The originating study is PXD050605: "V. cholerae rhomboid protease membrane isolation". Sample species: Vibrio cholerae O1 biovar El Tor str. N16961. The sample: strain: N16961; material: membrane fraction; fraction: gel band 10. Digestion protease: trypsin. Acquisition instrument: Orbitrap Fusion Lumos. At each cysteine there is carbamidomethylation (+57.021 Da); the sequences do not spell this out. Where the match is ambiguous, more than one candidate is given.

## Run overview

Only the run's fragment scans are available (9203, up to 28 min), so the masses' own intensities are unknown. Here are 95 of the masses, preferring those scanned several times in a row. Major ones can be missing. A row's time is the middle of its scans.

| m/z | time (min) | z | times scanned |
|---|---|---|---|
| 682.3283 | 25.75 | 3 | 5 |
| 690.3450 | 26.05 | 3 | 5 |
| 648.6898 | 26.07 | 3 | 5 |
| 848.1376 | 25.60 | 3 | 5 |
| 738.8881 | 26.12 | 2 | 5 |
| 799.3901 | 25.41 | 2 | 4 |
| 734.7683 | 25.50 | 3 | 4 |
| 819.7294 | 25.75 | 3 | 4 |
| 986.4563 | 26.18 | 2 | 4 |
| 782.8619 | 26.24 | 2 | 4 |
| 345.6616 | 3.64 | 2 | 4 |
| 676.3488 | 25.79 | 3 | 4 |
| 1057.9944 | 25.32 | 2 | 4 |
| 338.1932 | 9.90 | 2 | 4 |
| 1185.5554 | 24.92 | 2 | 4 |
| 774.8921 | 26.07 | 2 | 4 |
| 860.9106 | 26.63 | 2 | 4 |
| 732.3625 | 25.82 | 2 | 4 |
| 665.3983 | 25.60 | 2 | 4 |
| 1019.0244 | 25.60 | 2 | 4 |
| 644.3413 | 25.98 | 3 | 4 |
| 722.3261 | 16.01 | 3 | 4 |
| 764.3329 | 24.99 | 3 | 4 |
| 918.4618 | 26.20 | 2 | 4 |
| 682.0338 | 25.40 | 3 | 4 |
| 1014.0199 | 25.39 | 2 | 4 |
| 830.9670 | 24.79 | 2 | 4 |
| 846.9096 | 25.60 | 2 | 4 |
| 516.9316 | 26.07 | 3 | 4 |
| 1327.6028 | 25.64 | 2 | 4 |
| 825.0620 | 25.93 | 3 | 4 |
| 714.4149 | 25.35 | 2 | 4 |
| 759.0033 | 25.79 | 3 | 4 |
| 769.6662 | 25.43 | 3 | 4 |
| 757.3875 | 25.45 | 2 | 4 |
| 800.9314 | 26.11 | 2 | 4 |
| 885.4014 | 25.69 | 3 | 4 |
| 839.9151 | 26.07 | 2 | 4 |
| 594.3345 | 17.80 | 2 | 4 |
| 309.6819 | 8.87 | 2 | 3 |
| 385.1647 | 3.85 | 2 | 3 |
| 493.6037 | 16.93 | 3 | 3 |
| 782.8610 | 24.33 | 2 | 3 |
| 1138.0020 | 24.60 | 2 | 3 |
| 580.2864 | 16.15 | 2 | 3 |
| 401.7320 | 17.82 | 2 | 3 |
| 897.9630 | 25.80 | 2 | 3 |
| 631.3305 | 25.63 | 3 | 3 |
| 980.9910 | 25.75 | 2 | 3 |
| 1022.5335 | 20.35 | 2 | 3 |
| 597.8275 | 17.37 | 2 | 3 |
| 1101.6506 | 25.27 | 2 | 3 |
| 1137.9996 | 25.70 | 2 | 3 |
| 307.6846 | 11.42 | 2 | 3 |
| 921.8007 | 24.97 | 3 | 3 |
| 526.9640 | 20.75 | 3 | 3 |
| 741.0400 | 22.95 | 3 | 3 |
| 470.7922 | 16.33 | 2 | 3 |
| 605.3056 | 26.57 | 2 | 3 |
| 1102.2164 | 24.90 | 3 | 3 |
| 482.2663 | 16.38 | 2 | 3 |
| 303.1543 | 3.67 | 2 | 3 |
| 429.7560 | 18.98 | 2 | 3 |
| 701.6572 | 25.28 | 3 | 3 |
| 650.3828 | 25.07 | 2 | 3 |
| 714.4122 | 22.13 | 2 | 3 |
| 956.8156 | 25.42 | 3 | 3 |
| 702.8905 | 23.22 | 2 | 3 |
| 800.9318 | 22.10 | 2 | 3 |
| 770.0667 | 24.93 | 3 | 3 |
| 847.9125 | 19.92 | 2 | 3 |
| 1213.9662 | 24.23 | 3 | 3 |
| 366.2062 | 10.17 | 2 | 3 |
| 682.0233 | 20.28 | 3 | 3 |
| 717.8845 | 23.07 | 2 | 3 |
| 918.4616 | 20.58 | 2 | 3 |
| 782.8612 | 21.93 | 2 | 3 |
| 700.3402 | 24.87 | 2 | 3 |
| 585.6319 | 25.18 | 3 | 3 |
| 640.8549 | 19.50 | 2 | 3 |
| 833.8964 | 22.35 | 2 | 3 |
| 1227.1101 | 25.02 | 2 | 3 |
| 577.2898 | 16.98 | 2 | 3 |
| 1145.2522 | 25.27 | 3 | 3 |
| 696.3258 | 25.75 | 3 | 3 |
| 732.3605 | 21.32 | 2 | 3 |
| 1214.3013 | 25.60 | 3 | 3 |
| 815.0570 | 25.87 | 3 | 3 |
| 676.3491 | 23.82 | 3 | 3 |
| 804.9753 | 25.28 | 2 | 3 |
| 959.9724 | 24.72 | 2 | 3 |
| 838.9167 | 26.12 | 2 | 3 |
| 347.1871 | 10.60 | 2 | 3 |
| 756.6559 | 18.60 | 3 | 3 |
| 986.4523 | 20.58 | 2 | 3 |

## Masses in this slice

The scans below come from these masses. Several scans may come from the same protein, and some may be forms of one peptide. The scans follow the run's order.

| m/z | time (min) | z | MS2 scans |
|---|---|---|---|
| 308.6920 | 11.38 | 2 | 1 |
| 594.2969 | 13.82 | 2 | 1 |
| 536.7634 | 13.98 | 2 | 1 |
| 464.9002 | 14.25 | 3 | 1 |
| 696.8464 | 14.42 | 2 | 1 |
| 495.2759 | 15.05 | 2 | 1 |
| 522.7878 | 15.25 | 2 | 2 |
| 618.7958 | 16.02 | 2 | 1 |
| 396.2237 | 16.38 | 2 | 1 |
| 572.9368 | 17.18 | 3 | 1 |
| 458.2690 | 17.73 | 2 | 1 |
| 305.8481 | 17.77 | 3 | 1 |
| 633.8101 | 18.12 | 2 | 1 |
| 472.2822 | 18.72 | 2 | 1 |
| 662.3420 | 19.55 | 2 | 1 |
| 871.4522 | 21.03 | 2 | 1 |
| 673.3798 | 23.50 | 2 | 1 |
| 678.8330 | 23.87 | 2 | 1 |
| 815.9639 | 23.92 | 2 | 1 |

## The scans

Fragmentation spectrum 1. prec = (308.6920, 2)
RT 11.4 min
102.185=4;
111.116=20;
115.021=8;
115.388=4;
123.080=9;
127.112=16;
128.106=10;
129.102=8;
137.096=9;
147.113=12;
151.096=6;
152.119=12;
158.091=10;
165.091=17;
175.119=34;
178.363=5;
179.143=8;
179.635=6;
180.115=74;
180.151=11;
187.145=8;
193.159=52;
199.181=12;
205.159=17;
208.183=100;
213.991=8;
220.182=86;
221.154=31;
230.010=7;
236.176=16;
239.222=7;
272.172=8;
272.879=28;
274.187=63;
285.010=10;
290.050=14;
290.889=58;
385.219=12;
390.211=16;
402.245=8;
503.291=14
Matched peaks: nothing assigned
Likeliest peptide: no confident match

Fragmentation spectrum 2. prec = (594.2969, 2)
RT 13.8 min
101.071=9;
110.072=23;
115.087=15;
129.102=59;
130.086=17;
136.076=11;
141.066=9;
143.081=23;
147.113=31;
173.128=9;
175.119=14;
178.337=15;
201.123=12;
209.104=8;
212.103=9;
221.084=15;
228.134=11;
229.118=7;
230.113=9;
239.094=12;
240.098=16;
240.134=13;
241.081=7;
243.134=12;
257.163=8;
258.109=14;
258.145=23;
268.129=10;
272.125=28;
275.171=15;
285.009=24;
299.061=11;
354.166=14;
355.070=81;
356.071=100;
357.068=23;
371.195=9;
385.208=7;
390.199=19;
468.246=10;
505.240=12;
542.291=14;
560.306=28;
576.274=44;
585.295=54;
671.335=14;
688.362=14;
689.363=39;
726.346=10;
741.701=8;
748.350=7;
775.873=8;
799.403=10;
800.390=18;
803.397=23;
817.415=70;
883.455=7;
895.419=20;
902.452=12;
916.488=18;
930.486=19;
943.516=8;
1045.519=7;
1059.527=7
Matched peaks: {"101.071": "a1", "129.102": "y1-H2O", "130.086": "y1-NH3", "147.113": "y1", "230.113": "a2", "240.098": "b2-H2O", "241.081": "b2-NH3", "257.163": "y2-H2O", "258.109": "b2", "258.145": "y2-NH3", "275.171": "y2", "354.166": "b3-NH3", "371.195": "b3", "390.199": "y3", "542.291": "y5-H2O", "560.306": "y5", "585.295": "precursor-H2O^2", "671.335": "y6-NH3", "688.362": "y6", "799.403": "y7-H2O", "800.390": "y7-NH3", "817.415": "y7", "895.419": "b8-H2O", "930.486": "y8", "1059.527": "y9"}
Likeliest peptide: QELEQGIDQK
Chance of being right: 0.99

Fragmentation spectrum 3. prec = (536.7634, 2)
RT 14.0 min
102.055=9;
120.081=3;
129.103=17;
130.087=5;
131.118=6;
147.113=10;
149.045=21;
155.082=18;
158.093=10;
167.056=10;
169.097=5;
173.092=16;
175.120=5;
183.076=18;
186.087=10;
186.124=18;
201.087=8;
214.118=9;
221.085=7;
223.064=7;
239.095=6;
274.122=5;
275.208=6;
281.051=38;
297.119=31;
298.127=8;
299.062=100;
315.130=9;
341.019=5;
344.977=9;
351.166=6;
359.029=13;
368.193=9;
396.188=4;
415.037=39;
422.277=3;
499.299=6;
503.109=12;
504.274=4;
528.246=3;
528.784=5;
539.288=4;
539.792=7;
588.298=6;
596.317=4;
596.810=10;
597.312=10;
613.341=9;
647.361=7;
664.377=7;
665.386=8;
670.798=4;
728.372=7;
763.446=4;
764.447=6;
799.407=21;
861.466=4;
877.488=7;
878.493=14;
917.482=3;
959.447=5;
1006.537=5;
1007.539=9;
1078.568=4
Matched peaks: {"158.093": "y1-NH3", "175.120": "y1", "274.122": "b2", "499.299": "y4", "528.246": "precursor-NH3^2", "596.317": "y5-NH3", "613.341": "y5", "728.372": "y6", "799.407": "y7", "959.447": "y8"}
Likeliest peptide: LCADNPNLR
Chance of being right: 0.90
Probably co-isolated: EANVNAENVQNFKK (3+, m/z 535.61): y1 147.113, b2 201.087, y2 275.208, b3 315.130, y3 422.277, y5 664.377, y6 763.446, y7 877.488, y8 1006.537

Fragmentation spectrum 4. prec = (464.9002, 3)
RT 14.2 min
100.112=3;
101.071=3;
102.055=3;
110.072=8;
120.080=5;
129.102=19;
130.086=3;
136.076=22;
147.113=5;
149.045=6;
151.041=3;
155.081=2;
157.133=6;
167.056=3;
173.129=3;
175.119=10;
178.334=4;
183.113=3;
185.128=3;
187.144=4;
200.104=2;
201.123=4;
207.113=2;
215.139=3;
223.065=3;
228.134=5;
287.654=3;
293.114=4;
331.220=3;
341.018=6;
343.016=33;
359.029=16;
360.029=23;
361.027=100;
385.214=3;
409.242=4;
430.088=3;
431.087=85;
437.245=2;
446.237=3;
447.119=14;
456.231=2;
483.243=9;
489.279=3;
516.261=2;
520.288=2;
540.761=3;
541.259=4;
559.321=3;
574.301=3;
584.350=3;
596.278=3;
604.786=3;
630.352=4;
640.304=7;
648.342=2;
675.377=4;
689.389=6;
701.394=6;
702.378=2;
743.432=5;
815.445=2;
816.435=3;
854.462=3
Matched peaks: {"101.071": "imm(Q)", "136.076": "imm(Y)", "157.133": "a2", "175.119": "y1", "185.128": "b2", "287.654": "y4^2", "331.220": "y2", "483.243": "y7^2", "540.761": "y8^2", "541.259": "y8^2 13C", "574.301": "y4", "596.278": "y9-NH3^2", "604.786": "y9^2", "640.304": "y10^2"}
Likeliest peptide: LAQDYIDQDRR
Chance of being right: 0.90

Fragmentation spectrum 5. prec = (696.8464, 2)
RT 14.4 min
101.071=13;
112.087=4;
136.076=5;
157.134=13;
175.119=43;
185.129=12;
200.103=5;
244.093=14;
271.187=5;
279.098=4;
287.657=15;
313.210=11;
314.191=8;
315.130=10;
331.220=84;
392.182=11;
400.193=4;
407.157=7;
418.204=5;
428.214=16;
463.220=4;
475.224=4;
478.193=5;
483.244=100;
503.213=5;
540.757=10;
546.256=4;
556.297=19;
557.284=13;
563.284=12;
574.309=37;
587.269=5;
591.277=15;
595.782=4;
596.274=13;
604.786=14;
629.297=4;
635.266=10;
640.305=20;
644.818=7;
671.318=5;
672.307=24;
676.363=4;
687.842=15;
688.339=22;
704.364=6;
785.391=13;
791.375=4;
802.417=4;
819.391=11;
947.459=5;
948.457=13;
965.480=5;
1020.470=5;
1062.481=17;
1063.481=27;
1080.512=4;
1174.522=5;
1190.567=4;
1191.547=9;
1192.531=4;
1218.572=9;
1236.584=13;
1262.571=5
Same neutral mass as scan 4, at another charge and at about the same time. Recurring here: that scan's b2, y1, y2, y4, y7^2, y8^2, y9^2 and y10^2.
Matched peaks: {"101.071": "imm(Q)", "112.087": "imm(R-NH3)", "136.076": "imm(Y)", "157.134": "a2", "175.119": "y1", "185.129": "b2", "200.103": "internal AQ", "244.093": "internal QD", "279.098": "internal DY", "313.210": "y2-H2O", "314.191": "y2-NH3", "315.130": "internal AQD", "331.220": "y2", "392.182": "internal DYI", "400.193": "internal QDR", "407.157": "internal QDY", "428.214": "b4", "478.193": "internal AQDY", "483.244": "y7^2", "540.757": "y8^2", "556.297": "y4-H2O", "557.284": "y4-NH3", "563.284": "a5", "574.309": "y4", "591.277": "b5", "595.782": "y9-H2O^2", "596.274": "y9-NH3^2", "604.786": "y9^2", "640.305": "y10^2", "671.318": "y5-H2O", "672.307": "y5-NH3", "676.363": "a6", "687.842": "precursor-H2O^2", "688.339": "precursor-NH3^2", "704.364": "b6", "785.391": "y6-NH3", "802.417": "y6", "819.391": "b7", "948.457": "y7-NH3", "965.480": "y7", "1062.481": "b9", "1063.481": "y8-NH3", "1080.512": "y8", "1191.547": "y9-NH3", "1218.572": "b10", "1262.571": "y10-NH3"}
Likeliest peptide: LAQDYIDQDRR
Chance of being right: 0.99

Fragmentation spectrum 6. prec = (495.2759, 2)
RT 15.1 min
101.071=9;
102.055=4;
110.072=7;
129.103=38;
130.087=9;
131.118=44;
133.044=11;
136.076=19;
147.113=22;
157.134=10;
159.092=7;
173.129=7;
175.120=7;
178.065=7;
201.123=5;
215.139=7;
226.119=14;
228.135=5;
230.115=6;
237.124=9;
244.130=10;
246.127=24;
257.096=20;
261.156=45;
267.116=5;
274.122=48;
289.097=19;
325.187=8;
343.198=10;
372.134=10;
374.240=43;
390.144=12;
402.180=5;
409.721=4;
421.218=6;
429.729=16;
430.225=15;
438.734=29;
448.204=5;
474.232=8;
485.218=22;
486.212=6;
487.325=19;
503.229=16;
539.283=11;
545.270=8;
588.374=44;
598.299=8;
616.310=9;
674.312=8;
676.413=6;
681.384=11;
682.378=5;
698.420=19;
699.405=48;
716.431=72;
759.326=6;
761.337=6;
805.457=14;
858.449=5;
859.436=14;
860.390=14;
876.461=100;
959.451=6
Matched peaks: {"101.071": "imm(Q)", "129.103": "y1-H2O", "130.087": "y1-NH3", "133.044": "imm(C(cam))", "147.113": "y1", "215.139": "internal TI", "228.135": "internal LN", "230.115": "internal QT", "244.130": "y2-NH3", "246.127": "a2", "261.156": "y2", "274.122": "b2", "289.097": "internal CQ", "325.187": "internal QTI-H2O", "343.198": "internal QTI", "372.134": "internal CQT-H2O", "374.240": "y3", "390.144": "internal CQT", "402.180": "b3", "429.729": "y7-H2O^2", "430.225": "y7-NH3^2", "438.734": "y7^2", "485.218": "b4-H2O", "487.325": "y4", "503.229": "b4", "588.374": "y5", "598.299": "b5-H2O", "616.310": "b5", "698.420": "y6-H2O", "699.405": "y6-NH3", "716.431": "y6", "858.449": "y7-H2O", "859.436": "y7-NH3", "876.461": "y7"}
Likeliest peptide: ICQTILNK
Chance of being right: 0.99

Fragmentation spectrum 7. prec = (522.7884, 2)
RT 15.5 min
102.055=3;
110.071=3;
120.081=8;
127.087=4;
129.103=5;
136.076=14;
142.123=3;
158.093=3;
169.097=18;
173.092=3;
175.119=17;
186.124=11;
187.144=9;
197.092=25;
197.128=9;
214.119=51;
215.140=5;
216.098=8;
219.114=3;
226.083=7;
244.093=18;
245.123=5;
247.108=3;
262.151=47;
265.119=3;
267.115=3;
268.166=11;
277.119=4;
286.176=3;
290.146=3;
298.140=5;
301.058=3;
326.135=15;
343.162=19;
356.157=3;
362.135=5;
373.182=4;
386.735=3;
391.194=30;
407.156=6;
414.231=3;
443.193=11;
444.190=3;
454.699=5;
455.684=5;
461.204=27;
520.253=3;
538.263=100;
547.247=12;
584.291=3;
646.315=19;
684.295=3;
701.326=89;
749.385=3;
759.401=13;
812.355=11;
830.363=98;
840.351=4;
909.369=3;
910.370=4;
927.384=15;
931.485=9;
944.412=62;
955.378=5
Matched peaks: {"102.055": "imm(E)", "158.093": "y1-NH3", "175.119": "y1", "187.144": "a2", "197.128": "b2-H2O", "215.140": "b2", "265.119": "y4-H2O^2", "268.166": "b3-H2O", "286.176": "b3", "290.146": "y2", "547.247": "y4", "646.315": "y5", "759.401": "y6", "931.485": "y8"}
Likeliest peptide: LTALVQEDR
Chance of being right: 0.90
Probably co-isolated: VNEYFESR (2+, m/z 522.24): b2 214.119, y2 262.151, b3 343.162, y3 391.194, y4 538.263, y5 701.326, y6 830.363, y7 944.412

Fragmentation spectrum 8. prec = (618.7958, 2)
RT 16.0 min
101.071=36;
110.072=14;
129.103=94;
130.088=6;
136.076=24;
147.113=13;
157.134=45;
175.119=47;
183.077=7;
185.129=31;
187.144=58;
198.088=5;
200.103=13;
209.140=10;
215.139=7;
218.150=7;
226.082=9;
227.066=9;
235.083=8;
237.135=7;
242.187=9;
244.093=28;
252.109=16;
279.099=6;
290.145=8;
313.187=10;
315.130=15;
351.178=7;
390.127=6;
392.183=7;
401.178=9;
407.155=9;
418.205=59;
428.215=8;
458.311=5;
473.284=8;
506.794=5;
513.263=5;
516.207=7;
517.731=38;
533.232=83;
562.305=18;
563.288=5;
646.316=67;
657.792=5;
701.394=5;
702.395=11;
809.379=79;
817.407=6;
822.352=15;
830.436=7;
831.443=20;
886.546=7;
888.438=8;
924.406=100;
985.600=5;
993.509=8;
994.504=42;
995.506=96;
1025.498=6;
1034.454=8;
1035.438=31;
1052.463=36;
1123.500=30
Compared with scan 5, this peptide measures about 156.10 Da lighter. The peaks in common include that scan's b2, b4 and y1. Shifted by that mass: that scan's y4 to 418.205 (y3 here), y6 to 646.316 (y5 here), y7 to 809.379 (y6 here), y8 to 924.406 (y7 here).
Matched peaks: {"101.071": "imm(Q)", "136.076": "imm(Y)", "157.134": "a2", "175.119": "y1", "185.129": "b2", "200.103": "internal AQ", "244.093": "internal QD", "279.099": "internal DY", "290.145": "y2", "313.187": "b3", "315.130": "internal AQD", "392.183": "internal DYI", "401.178": "y3-NH3", "407.155": "internal QDY", "418.205": "y3", "428.215": "b4", "516.207": "y4-NH3", "517.731": "y8-H2O^2", "533.232": "y4", "646.316": "y5", "809.379": "y6", "924.406": "y7", "1034.454": "y8-H2O", "1035.438": "y8-NH3", "1052.463": "y8", "1123.500": "y9"}
Likeliest peptide: LAQDYIDQDR
Chance of being right: 0.99

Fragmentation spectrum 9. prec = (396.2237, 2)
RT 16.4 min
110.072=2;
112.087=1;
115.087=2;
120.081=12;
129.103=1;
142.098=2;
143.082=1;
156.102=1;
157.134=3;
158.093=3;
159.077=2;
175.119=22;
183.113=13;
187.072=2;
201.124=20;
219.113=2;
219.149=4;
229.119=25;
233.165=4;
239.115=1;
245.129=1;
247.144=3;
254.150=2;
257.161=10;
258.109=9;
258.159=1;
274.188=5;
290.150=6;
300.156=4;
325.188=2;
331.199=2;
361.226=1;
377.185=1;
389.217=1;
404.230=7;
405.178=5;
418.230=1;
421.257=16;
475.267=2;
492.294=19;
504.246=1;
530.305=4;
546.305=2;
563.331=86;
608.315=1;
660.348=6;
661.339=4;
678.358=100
Matched peaks: {"112.087": "imm(R-NH3)", "115.087": "internal AA-CO", "120.081": "imm(F)", "143.082": "internal AA", "158.093": "y1-NH3", "159.077": "internal DA-CO", "175.119": "y1", "187.072": "internal DA", "201.124": "a2", "219.113": "internal AF", "219.149": "internal FV-CO", "229.119": "b2", "247.144": "internal FV", "257.161": "y2-NH3", "258.109": "internal DAA", "274.188": "y2", "290.150": "internal AAF", "300.156": "b3", "389.217": "internal AAFV", "404.230": "y3-NH3", "405.178": "internal DAAF", "421.257": "y3", "475.267": "y4-NH3", "492.294": "y4", "546.305": "y5-NH3", "563.331": "y5", "660.348": "y6-H2O", "678.358": "y6"}
Likeliest peptide: IDAAFVR
Chance of being right: 0.98

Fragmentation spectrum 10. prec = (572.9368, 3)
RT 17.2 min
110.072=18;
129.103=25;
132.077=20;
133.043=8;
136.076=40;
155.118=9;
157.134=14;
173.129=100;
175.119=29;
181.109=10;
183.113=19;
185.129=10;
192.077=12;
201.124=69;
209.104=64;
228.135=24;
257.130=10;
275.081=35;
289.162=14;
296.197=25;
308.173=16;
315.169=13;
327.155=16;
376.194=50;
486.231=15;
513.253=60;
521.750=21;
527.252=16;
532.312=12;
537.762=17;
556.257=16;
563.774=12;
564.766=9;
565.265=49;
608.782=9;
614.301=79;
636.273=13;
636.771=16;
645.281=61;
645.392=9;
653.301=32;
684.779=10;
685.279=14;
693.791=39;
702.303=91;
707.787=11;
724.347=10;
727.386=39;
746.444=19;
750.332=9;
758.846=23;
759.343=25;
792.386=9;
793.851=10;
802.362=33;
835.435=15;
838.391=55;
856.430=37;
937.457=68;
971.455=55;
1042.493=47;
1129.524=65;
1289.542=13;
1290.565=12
Matched peaks: {"110.072": "imm(H)", "133.043": "imm(C(cam))", "173.129": "a2", "175.119": "y1", "183.113": "b2-H2O", "201.124": "b2", "228.135": "internal IN", "257.130": "y4^2", "275.081": "internal NC", "289.162": "y2", "296.197": "b3-H2O", "315.169": "internal SIN", "376.194": "y3", "486.231": "y8^2", "513.253": "y4", "521.750": "y9^2", "556.257": "y10-H2O^2", "565.265": "y10^2", "614.301": "y5", "636.273": "y11-H2O^2", "636.771": "y11-NH3^2", "645.281": "y11^2", "693.791": "y12-NH3^2", "702.303": "y12^2", "727.386": "y6", "750.332": "y13-NH3^2", "758.846": "y13^2", "759.343": "y13^2 13C", "793.851": "y14-NH3^2", "802.362": "y14^2", "856.430": "y7", "971.455": "y8", "1042.493": "y9", "1129.524": "y10"}
Likeliest peptide: LSINCSADELTHSNR
Chance of being right: 0.99

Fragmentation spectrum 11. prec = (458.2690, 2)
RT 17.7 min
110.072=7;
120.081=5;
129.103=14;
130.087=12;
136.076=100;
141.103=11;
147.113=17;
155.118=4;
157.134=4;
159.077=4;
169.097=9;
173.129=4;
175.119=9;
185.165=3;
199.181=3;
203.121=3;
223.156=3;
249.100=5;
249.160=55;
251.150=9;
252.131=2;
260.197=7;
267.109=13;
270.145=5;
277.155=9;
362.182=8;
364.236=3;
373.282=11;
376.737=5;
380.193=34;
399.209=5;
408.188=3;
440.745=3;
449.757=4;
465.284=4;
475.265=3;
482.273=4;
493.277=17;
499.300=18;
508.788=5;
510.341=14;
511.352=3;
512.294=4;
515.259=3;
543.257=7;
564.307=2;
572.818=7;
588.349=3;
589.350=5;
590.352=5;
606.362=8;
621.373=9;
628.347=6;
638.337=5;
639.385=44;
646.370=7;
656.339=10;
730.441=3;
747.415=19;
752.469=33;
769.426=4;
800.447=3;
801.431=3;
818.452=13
Matched peaks: {"110.072": "imm(H)", "129.103": "y1-H2O", "130.087": "y1-NH3", "136.076": "imm(Y)", "147.113": "y1", "223.156": "internal HL-CO", "249.100": "internal EH-H2O", "249.160": "a2", "251.150": "internal HL", "260.197": "y2", "267.109": "internal EH", "277.155": "b2", "362.182": "internal LEH-H2O", "364.236": "internal HLL", "373.282": "y3", "376.737": "y6^2", "380.193": "internal LEH", "449.757": "precursor-NH3^2", "493.277": "internal LEHL", "510.341": "y4", "515.259": "a4", "543.257": "b4", "621.373": "y5-H2O", "628.347": "a5", "638.337": "b5-H2O", "639.385": "y5", "656.339": "b5", "752.469": "y6", "769.426": "b6"}
Likeliest peptide: YLEHLLK
Chance of being right: 0.99

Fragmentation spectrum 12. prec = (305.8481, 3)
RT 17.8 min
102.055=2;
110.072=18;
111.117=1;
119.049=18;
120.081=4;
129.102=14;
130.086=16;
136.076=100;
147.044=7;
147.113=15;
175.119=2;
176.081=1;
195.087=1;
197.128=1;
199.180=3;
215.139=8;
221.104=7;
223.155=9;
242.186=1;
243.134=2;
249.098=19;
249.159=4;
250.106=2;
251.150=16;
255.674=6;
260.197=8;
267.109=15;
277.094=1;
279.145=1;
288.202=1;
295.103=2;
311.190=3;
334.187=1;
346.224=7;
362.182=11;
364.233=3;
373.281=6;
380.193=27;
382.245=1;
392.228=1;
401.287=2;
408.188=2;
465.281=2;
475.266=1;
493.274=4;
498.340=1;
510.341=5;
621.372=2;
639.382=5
Same neutral mass as scan 11, in a different charge state and at about the same time. The peaks in common include that scan's y1, y2, y3, y4 and y5.
Matched peaks: {"102.055": "imm(E)", "110.072": "imm(H)", "129.102": "y1-H2O", "130.086": "y1-NH3", "136.076": "imm(Y)", "147.113": "y1", "215.139": "internal LE-CO", "223.155": "internal HL-CO", "242.186": "y2-H2O", "243.134": "internal LE", "249.098": "internal EH-H2O", "249.159": "a2", "251.150": "internal HL", "255.674": "y4^2", "260.197": "y2", "267.109": "internal EH", "311.190": "y5-H2O^2", "362.182": "internal LEH-H2O", "364.233": "internal HLL", "373.281": "y3", "380.193": "internal LEH", "493.274": "internal LEHL", "510.341": "y4", "621.372": "y5-H2O", "639.382": "y5"}
Likeliest peptide: YLEHLLK
Chance of being right: 0.99

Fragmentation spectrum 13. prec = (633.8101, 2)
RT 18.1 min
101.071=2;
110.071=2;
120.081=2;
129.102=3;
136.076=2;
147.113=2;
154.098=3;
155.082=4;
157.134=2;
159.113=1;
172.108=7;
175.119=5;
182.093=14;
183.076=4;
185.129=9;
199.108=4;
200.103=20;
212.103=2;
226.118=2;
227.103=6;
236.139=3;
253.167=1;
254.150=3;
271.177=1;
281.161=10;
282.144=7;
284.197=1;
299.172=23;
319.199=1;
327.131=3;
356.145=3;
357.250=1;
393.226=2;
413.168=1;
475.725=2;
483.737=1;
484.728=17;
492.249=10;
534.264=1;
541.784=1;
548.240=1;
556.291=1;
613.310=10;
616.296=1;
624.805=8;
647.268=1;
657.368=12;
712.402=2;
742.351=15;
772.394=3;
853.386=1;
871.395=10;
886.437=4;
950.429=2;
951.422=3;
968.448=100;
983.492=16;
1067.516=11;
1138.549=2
Matched peaks: {"101.071": "a1", "120.081": "imm(F)", "136.076": "imm(Y)", "172.108": "a2", "175.119": "y1", "182.093": "b2-H2O", "183.076": "b2-NH3", "199.108": "internal PE-CO", "200.103": "b2", "227.103": "internal PE", "271.177": "a3", "281.161": "b3-H2O", "282.144": "b3-NH3", "299.172": "b3", "356.145": "internal PEE", "393.226": "y3", "413.168": "internal PEEG", "475.725": "y8-H2O^2", "484.728": "y8^2", "534.264": "y9^2", "556.291": "y4", "613.310": "y5", "624.805": "precursor-H2O^2", "647.268": "internal PEEGYA", "742.351": "y6", "853.386": "y7-H2O", "871.395": "y7", "950.429": "y8-H2O", "951.422": "y8-NH3", "968.448": "y8", "1067.516": "y9", "1138.549": "y10"}
Likeliest peptide: QAVPEEGYAFR
Chance of being right: 0.99
Probably co-isolated: IAVPNDPTNLGR (2+, m/z 633.84): b2 185.129, b3 284.197, y6 657.368, y7 772.394, y8 886.437, y9 983.492

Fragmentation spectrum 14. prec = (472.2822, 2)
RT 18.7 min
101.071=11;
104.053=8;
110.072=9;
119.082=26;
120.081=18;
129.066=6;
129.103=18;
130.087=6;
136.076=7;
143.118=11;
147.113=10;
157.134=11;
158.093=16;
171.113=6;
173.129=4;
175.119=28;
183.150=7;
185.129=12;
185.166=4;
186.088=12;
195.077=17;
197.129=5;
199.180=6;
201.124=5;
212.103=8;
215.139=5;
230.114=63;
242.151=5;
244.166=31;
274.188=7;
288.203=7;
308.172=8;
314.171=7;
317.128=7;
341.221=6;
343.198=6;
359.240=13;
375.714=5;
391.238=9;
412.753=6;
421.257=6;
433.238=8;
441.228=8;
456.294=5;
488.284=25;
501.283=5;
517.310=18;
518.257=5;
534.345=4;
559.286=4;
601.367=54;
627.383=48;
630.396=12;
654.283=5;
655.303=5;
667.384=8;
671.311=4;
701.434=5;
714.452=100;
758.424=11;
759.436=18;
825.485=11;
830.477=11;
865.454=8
Matched peaks: {"101.071": "imm(Q)", "157.134": "internal AL-CO", "158.093": "y1-NH3", "175.119": "y1", "185.129": "internal AL", "212.103": "b2-H2O", "230.114": "b2", "242.151": "internal QI", "288.203": "y2", "314.171": "internal IEA", "343.198": "b3", "359.240": "y3", "412.753": "y7-H2O^2", "488.284": "y4", "601.367": "y5", "714.452": "y6", "825.485": "y7-NH3"}
Likeliest peptide: TQIIEALR
Chance of being right: 0.99

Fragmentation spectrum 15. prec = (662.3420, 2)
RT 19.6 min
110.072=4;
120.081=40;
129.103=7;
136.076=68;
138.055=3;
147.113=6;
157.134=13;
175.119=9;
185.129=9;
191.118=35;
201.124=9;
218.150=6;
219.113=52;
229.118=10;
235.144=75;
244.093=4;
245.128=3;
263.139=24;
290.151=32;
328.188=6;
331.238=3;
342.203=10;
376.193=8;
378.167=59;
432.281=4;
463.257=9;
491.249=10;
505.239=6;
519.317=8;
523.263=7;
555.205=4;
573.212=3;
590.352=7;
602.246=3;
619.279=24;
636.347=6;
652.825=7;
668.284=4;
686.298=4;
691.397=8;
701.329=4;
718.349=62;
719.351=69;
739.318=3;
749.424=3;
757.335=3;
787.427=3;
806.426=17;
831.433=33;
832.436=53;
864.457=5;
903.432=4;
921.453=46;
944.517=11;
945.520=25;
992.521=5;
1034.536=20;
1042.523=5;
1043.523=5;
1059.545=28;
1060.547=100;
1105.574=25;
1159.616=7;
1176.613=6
Matched peaks: {"120.081": "imm(F)", "129.103": "y1-H2O", "147.113": "y1", "191.118": "a2", "201.124": "y2-NH3", "218.150": "y2", "219.113": "b2", "290.151": "b3", "331.238": "y3", "432.281": "y4", "519.317": "y5", "590.352": "y6", "691.397": "y7", "806.426": "y8", "921.453": "y9", "1034.536": "y10", "1105.574": "y11", "1176.613": "y12"}
Likeliest peptide: FAALDDTASTIAK
Chance of being right: 0.99
Probably co-isolated: YVDLIVNENSR (2+, m/z 661.34): y1 175.119, b2 263.139, y3 376.193, b3 378.167, b4 491.249, y4 505.239, y5 619.279, y6 718.349, y7 831.433, y8 944.517, y9 1059.545

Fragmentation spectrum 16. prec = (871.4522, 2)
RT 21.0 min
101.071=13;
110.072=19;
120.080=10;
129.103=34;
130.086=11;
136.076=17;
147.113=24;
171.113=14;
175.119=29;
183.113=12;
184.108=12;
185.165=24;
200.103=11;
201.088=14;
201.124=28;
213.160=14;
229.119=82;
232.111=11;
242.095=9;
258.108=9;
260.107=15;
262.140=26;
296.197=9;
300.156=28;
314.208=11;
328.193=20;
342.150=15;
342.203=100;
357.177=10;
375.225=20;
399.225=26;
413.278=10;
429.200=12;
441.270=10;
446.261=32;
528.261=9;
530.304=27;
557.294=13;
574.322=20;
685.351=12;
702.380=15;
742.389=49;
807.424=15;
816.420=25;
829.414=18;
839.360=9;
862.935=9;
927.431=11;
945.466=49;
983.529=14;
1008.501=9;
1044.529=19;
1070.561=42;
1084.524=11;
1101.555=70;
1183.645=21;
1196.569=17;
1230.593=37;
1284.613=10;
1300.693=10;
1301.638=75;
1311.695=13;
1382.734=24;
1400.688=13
Matched peaks: {"101.071": "imm(Q)", "129.103": "y1-H2O", "130.086": "y1-NH3", "147.113": "y1", "171.113": "internal VA", "185.165": "internal LV-CO", "200.103": "internal QA", "201.088": "internal AE", "201.124": "a2", "213.160": "internal LV", "229.119": "b2", "258.108": "internal AEG", "262.140": "y2", "300.156": "internal VAE", "314.208": "a3", "342.203": "b3", "357.177": "internal VAEG", "375.225": "y3", "399.225": "internal DLVA", "413.278": "a4", "441.270": "b4", "446.261": "y4", "557.294": "y5-NH3", "574.322": "y5", "685.351": "y6-NH3", "702.380": "y6", "816.420": "y7", "862.935": "precursor-NH3^2", "945.466": "y8", "1044.529": "y9", "1084.524": "y10-NH3", "1101.555": "y10", "1230.593": "y11", "1284.613": "y12-NH3", "1301.638": "y12", "1400.688": "y13"}
Likeliest peptide: LDLVAEGVENQQALDK
Chance of being right: 0.99

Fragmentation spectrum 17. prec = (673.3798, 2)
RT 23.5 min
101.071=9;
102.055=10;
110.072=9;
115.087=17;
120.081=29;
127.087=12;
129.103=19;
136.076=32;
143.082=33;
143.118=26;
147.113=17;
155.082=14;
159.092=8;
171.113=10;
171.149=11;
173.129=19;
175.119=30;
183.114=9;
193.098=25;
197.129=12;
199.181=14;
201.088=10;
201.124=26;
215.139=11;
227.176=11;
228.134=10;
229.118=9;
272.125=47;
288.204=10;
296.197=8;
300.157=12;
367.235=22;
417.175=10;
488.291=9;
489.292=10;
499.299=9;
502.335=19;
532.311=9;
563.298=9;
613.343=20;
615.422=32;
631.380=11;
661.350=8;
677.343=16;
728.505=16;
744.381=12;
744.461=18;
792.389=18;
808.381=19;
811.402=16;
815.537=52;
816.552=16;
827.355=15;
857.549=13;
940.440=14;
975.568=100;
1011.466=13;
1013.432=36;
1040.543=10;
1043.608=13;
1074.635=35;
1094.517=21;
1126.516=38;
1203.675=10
Matched peaks: {"102.055": "imm(E)", "115.087": "a2", "143.082": "b2", "175.119": "y1", "272.125": "b3", "288.204": "y2", "300.157": "internal AEV", "488.291": "y8^2", "502.335": "y4", "615.422": "y5", "728.505": "y6", "815.537": "y7", "975.568": "y8", "1040.543": "b10-H2O", "1074.635": "y9", "1203.675": "y10"}
Likeliest peptide: AAEVCSILTILR
Chance of being right: 0.99
Probably co-isolated: VVGDHMGMLATVMNGLAM(ox)R (3+, m/z 673.66): y5 563.298, y6 677.343, y7 808.381, b8 827.355, b9 940.440

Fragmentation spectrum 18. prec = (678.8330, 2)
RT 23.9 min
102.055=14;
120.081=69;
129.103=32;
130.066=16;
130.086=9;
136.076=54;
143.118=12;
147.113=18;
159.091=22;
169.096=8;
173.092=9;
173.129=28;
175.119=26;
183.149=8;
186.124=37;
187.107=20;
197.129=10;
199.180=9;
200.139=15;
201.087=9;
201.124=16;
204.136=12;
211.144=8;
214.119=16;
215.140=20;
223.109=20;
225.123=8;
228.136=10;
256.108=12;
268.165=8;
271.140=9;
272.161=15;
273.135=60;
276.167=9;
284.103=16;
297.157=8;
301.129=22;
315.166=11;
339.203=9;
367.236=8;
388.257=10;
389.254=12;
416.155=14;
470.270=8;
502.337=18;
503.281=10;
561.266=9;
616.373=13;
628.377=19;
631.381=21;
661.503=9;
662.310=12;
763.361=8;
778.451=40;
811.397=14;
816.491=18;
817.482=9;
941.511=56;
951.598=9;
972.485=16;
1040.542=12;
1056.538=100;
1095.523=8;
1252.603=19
Matched peaks: {"102.055": "imm(E)", "120.081": "imm(F)", "136.076": "imm(Y)", "159.091": "imm(W)", "175.119": "y1", "197.129": "internal LT-H2O", "215.140": "internal LT", "273.135": "a2", "276.167": "y2", "284.103": "b2-NH3", "301.129": "b2", "389.254": "y3", "416.155": "b3", "502.337": "y4", "631.381": "y5", "778.451": "y6", "941.511": "y7", "1056.538": "y8"}
Likeliest peptide: NWDYFEILTR
Chance of being right: 0.99

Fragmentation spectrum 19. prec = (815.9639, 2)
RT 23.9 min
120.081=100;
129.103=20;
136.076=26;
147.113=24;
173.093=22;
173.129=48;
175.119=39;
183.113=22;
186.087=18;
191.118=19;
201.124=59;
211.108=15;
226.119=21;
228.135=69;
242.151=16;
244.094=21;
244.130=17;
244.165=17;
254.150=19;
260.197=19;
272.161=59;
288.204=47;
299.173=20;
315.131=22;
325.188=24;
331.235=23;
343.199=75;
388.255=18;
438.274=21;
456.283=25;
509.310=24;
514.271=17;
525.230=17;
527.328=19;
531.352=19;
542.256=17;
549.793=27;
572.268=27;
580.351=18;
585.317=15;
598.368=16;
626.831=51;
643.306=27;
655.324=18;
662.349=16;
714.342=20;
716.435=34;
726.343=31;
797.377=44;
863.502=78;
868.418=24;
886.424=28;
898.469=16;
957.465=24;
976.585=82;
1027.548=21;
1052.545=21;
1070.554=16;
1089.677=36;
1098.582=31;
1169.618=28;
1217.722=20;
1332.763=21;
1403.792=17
Matched peaks: {"120.081": "imm(F)", "129.103": "y1-H2O", "147.113": "y1", "211.108": "b2-NH3", "228.135": "b2", "254.150": "internal ASL-H2O", "260.197": "y2", "272.161": "internal ASL", "299.173": "b3", "315.131": "internal ADQ", "331.235": "y3", "343.199": "internal ASLA", "525.230": "b5-NH3", "531.352": "y5", "542.256": "b5", "716.435": "y7", "863.502": "y8", "898.469": "b8-NH3", "976.585": "y9", "1089.677": "y10", "1217.722": "y11", "1332.763": "y12", "1403.792": "y13"}
Likeliest peptide: LNADQLLFNASLALK
Chance of being right: 0.99

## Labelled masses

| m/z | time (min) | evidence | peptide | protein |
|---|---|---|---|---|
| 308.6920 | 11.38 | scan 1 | no label | - |
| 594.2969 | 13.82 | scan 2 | QELEQGIDQK | GGDEF family protein (Q9KN85) |
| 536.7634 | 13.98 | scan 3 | LCADNPNLR | Lipoprotein (Q9KQK1) |
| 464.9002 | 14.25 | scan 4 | LAQDYIDQDRR | GGDEF family protein (Q9KN85) |
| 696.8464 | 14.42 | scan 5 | LAQDYIDQDRR | GGDEF family protein (Q9KN85) |
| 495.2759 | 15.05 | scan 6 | ICQTILNK | GGDEF family protein (Q9KN85) |
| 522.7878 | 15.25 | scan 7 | LTALVQEDR | GGDEF family protein (Q9KN85) |
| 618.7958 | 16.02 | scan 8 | LAQDYIDQDR | GGDEF family protein (Q9KN85) |
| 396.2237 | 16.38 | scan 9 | IDAAFVR | GGDEF family protein (Q9KN85) |
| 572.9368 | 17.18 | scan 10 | LSINCSADELTHSNR | GGDEF family protein (Q9KN85) |
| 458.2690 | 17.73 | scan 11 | YLEHLLK | GGDEF family protein (Q9KN85) |
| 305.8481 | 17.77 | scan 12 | YLEHLLK | GGDEF family protein (Q9KN85) |
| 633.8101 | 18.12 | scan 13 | QAVPEEGYAFR | GGDEF family protein (Q9KN85) |
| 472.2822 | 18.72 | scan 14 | TQIIEALR | GGDEF family protein (Q9KN85) |
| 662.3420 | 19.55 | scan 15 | FAALDDTASTIAK | Lipoprotein (Q9KQK1) |
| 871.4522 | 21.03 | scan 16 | LDLVAEGVENQQALDK | GGDEF family protein (Q9KN85) |
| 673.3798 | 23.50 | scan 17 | AAEVCSILTILR | GGDEF family protein (Q9KN85) |
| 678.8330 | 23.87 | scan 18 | NWDYFEILTR | GGDEF family protein (Q9KN85) |
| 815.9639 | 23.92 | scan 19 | LNADQLLFNASLALK | GGDEF family protein (Q9KN85) |

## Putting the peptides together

- Scans 2, 4, 5, 6, 7, 8, 9, 10, 11, 12, 13, 14, 16, 17, 18 and 19: 14 peptides of GGDEF family protein (VC_A0080, Q9KN85). These scans cover residues 198-206, 244-254, 272-290, 307-321, 346-353, 379-388, 428-437, 440-461, 486-497, 528-534 and 558-573 of its 607 residues.
- Scans 3 and 15: 2 peptides of Lipoprotein (VC_1997, Q9KQK1). These scans cover residues 29-37 and 244-256 of its 274 residues.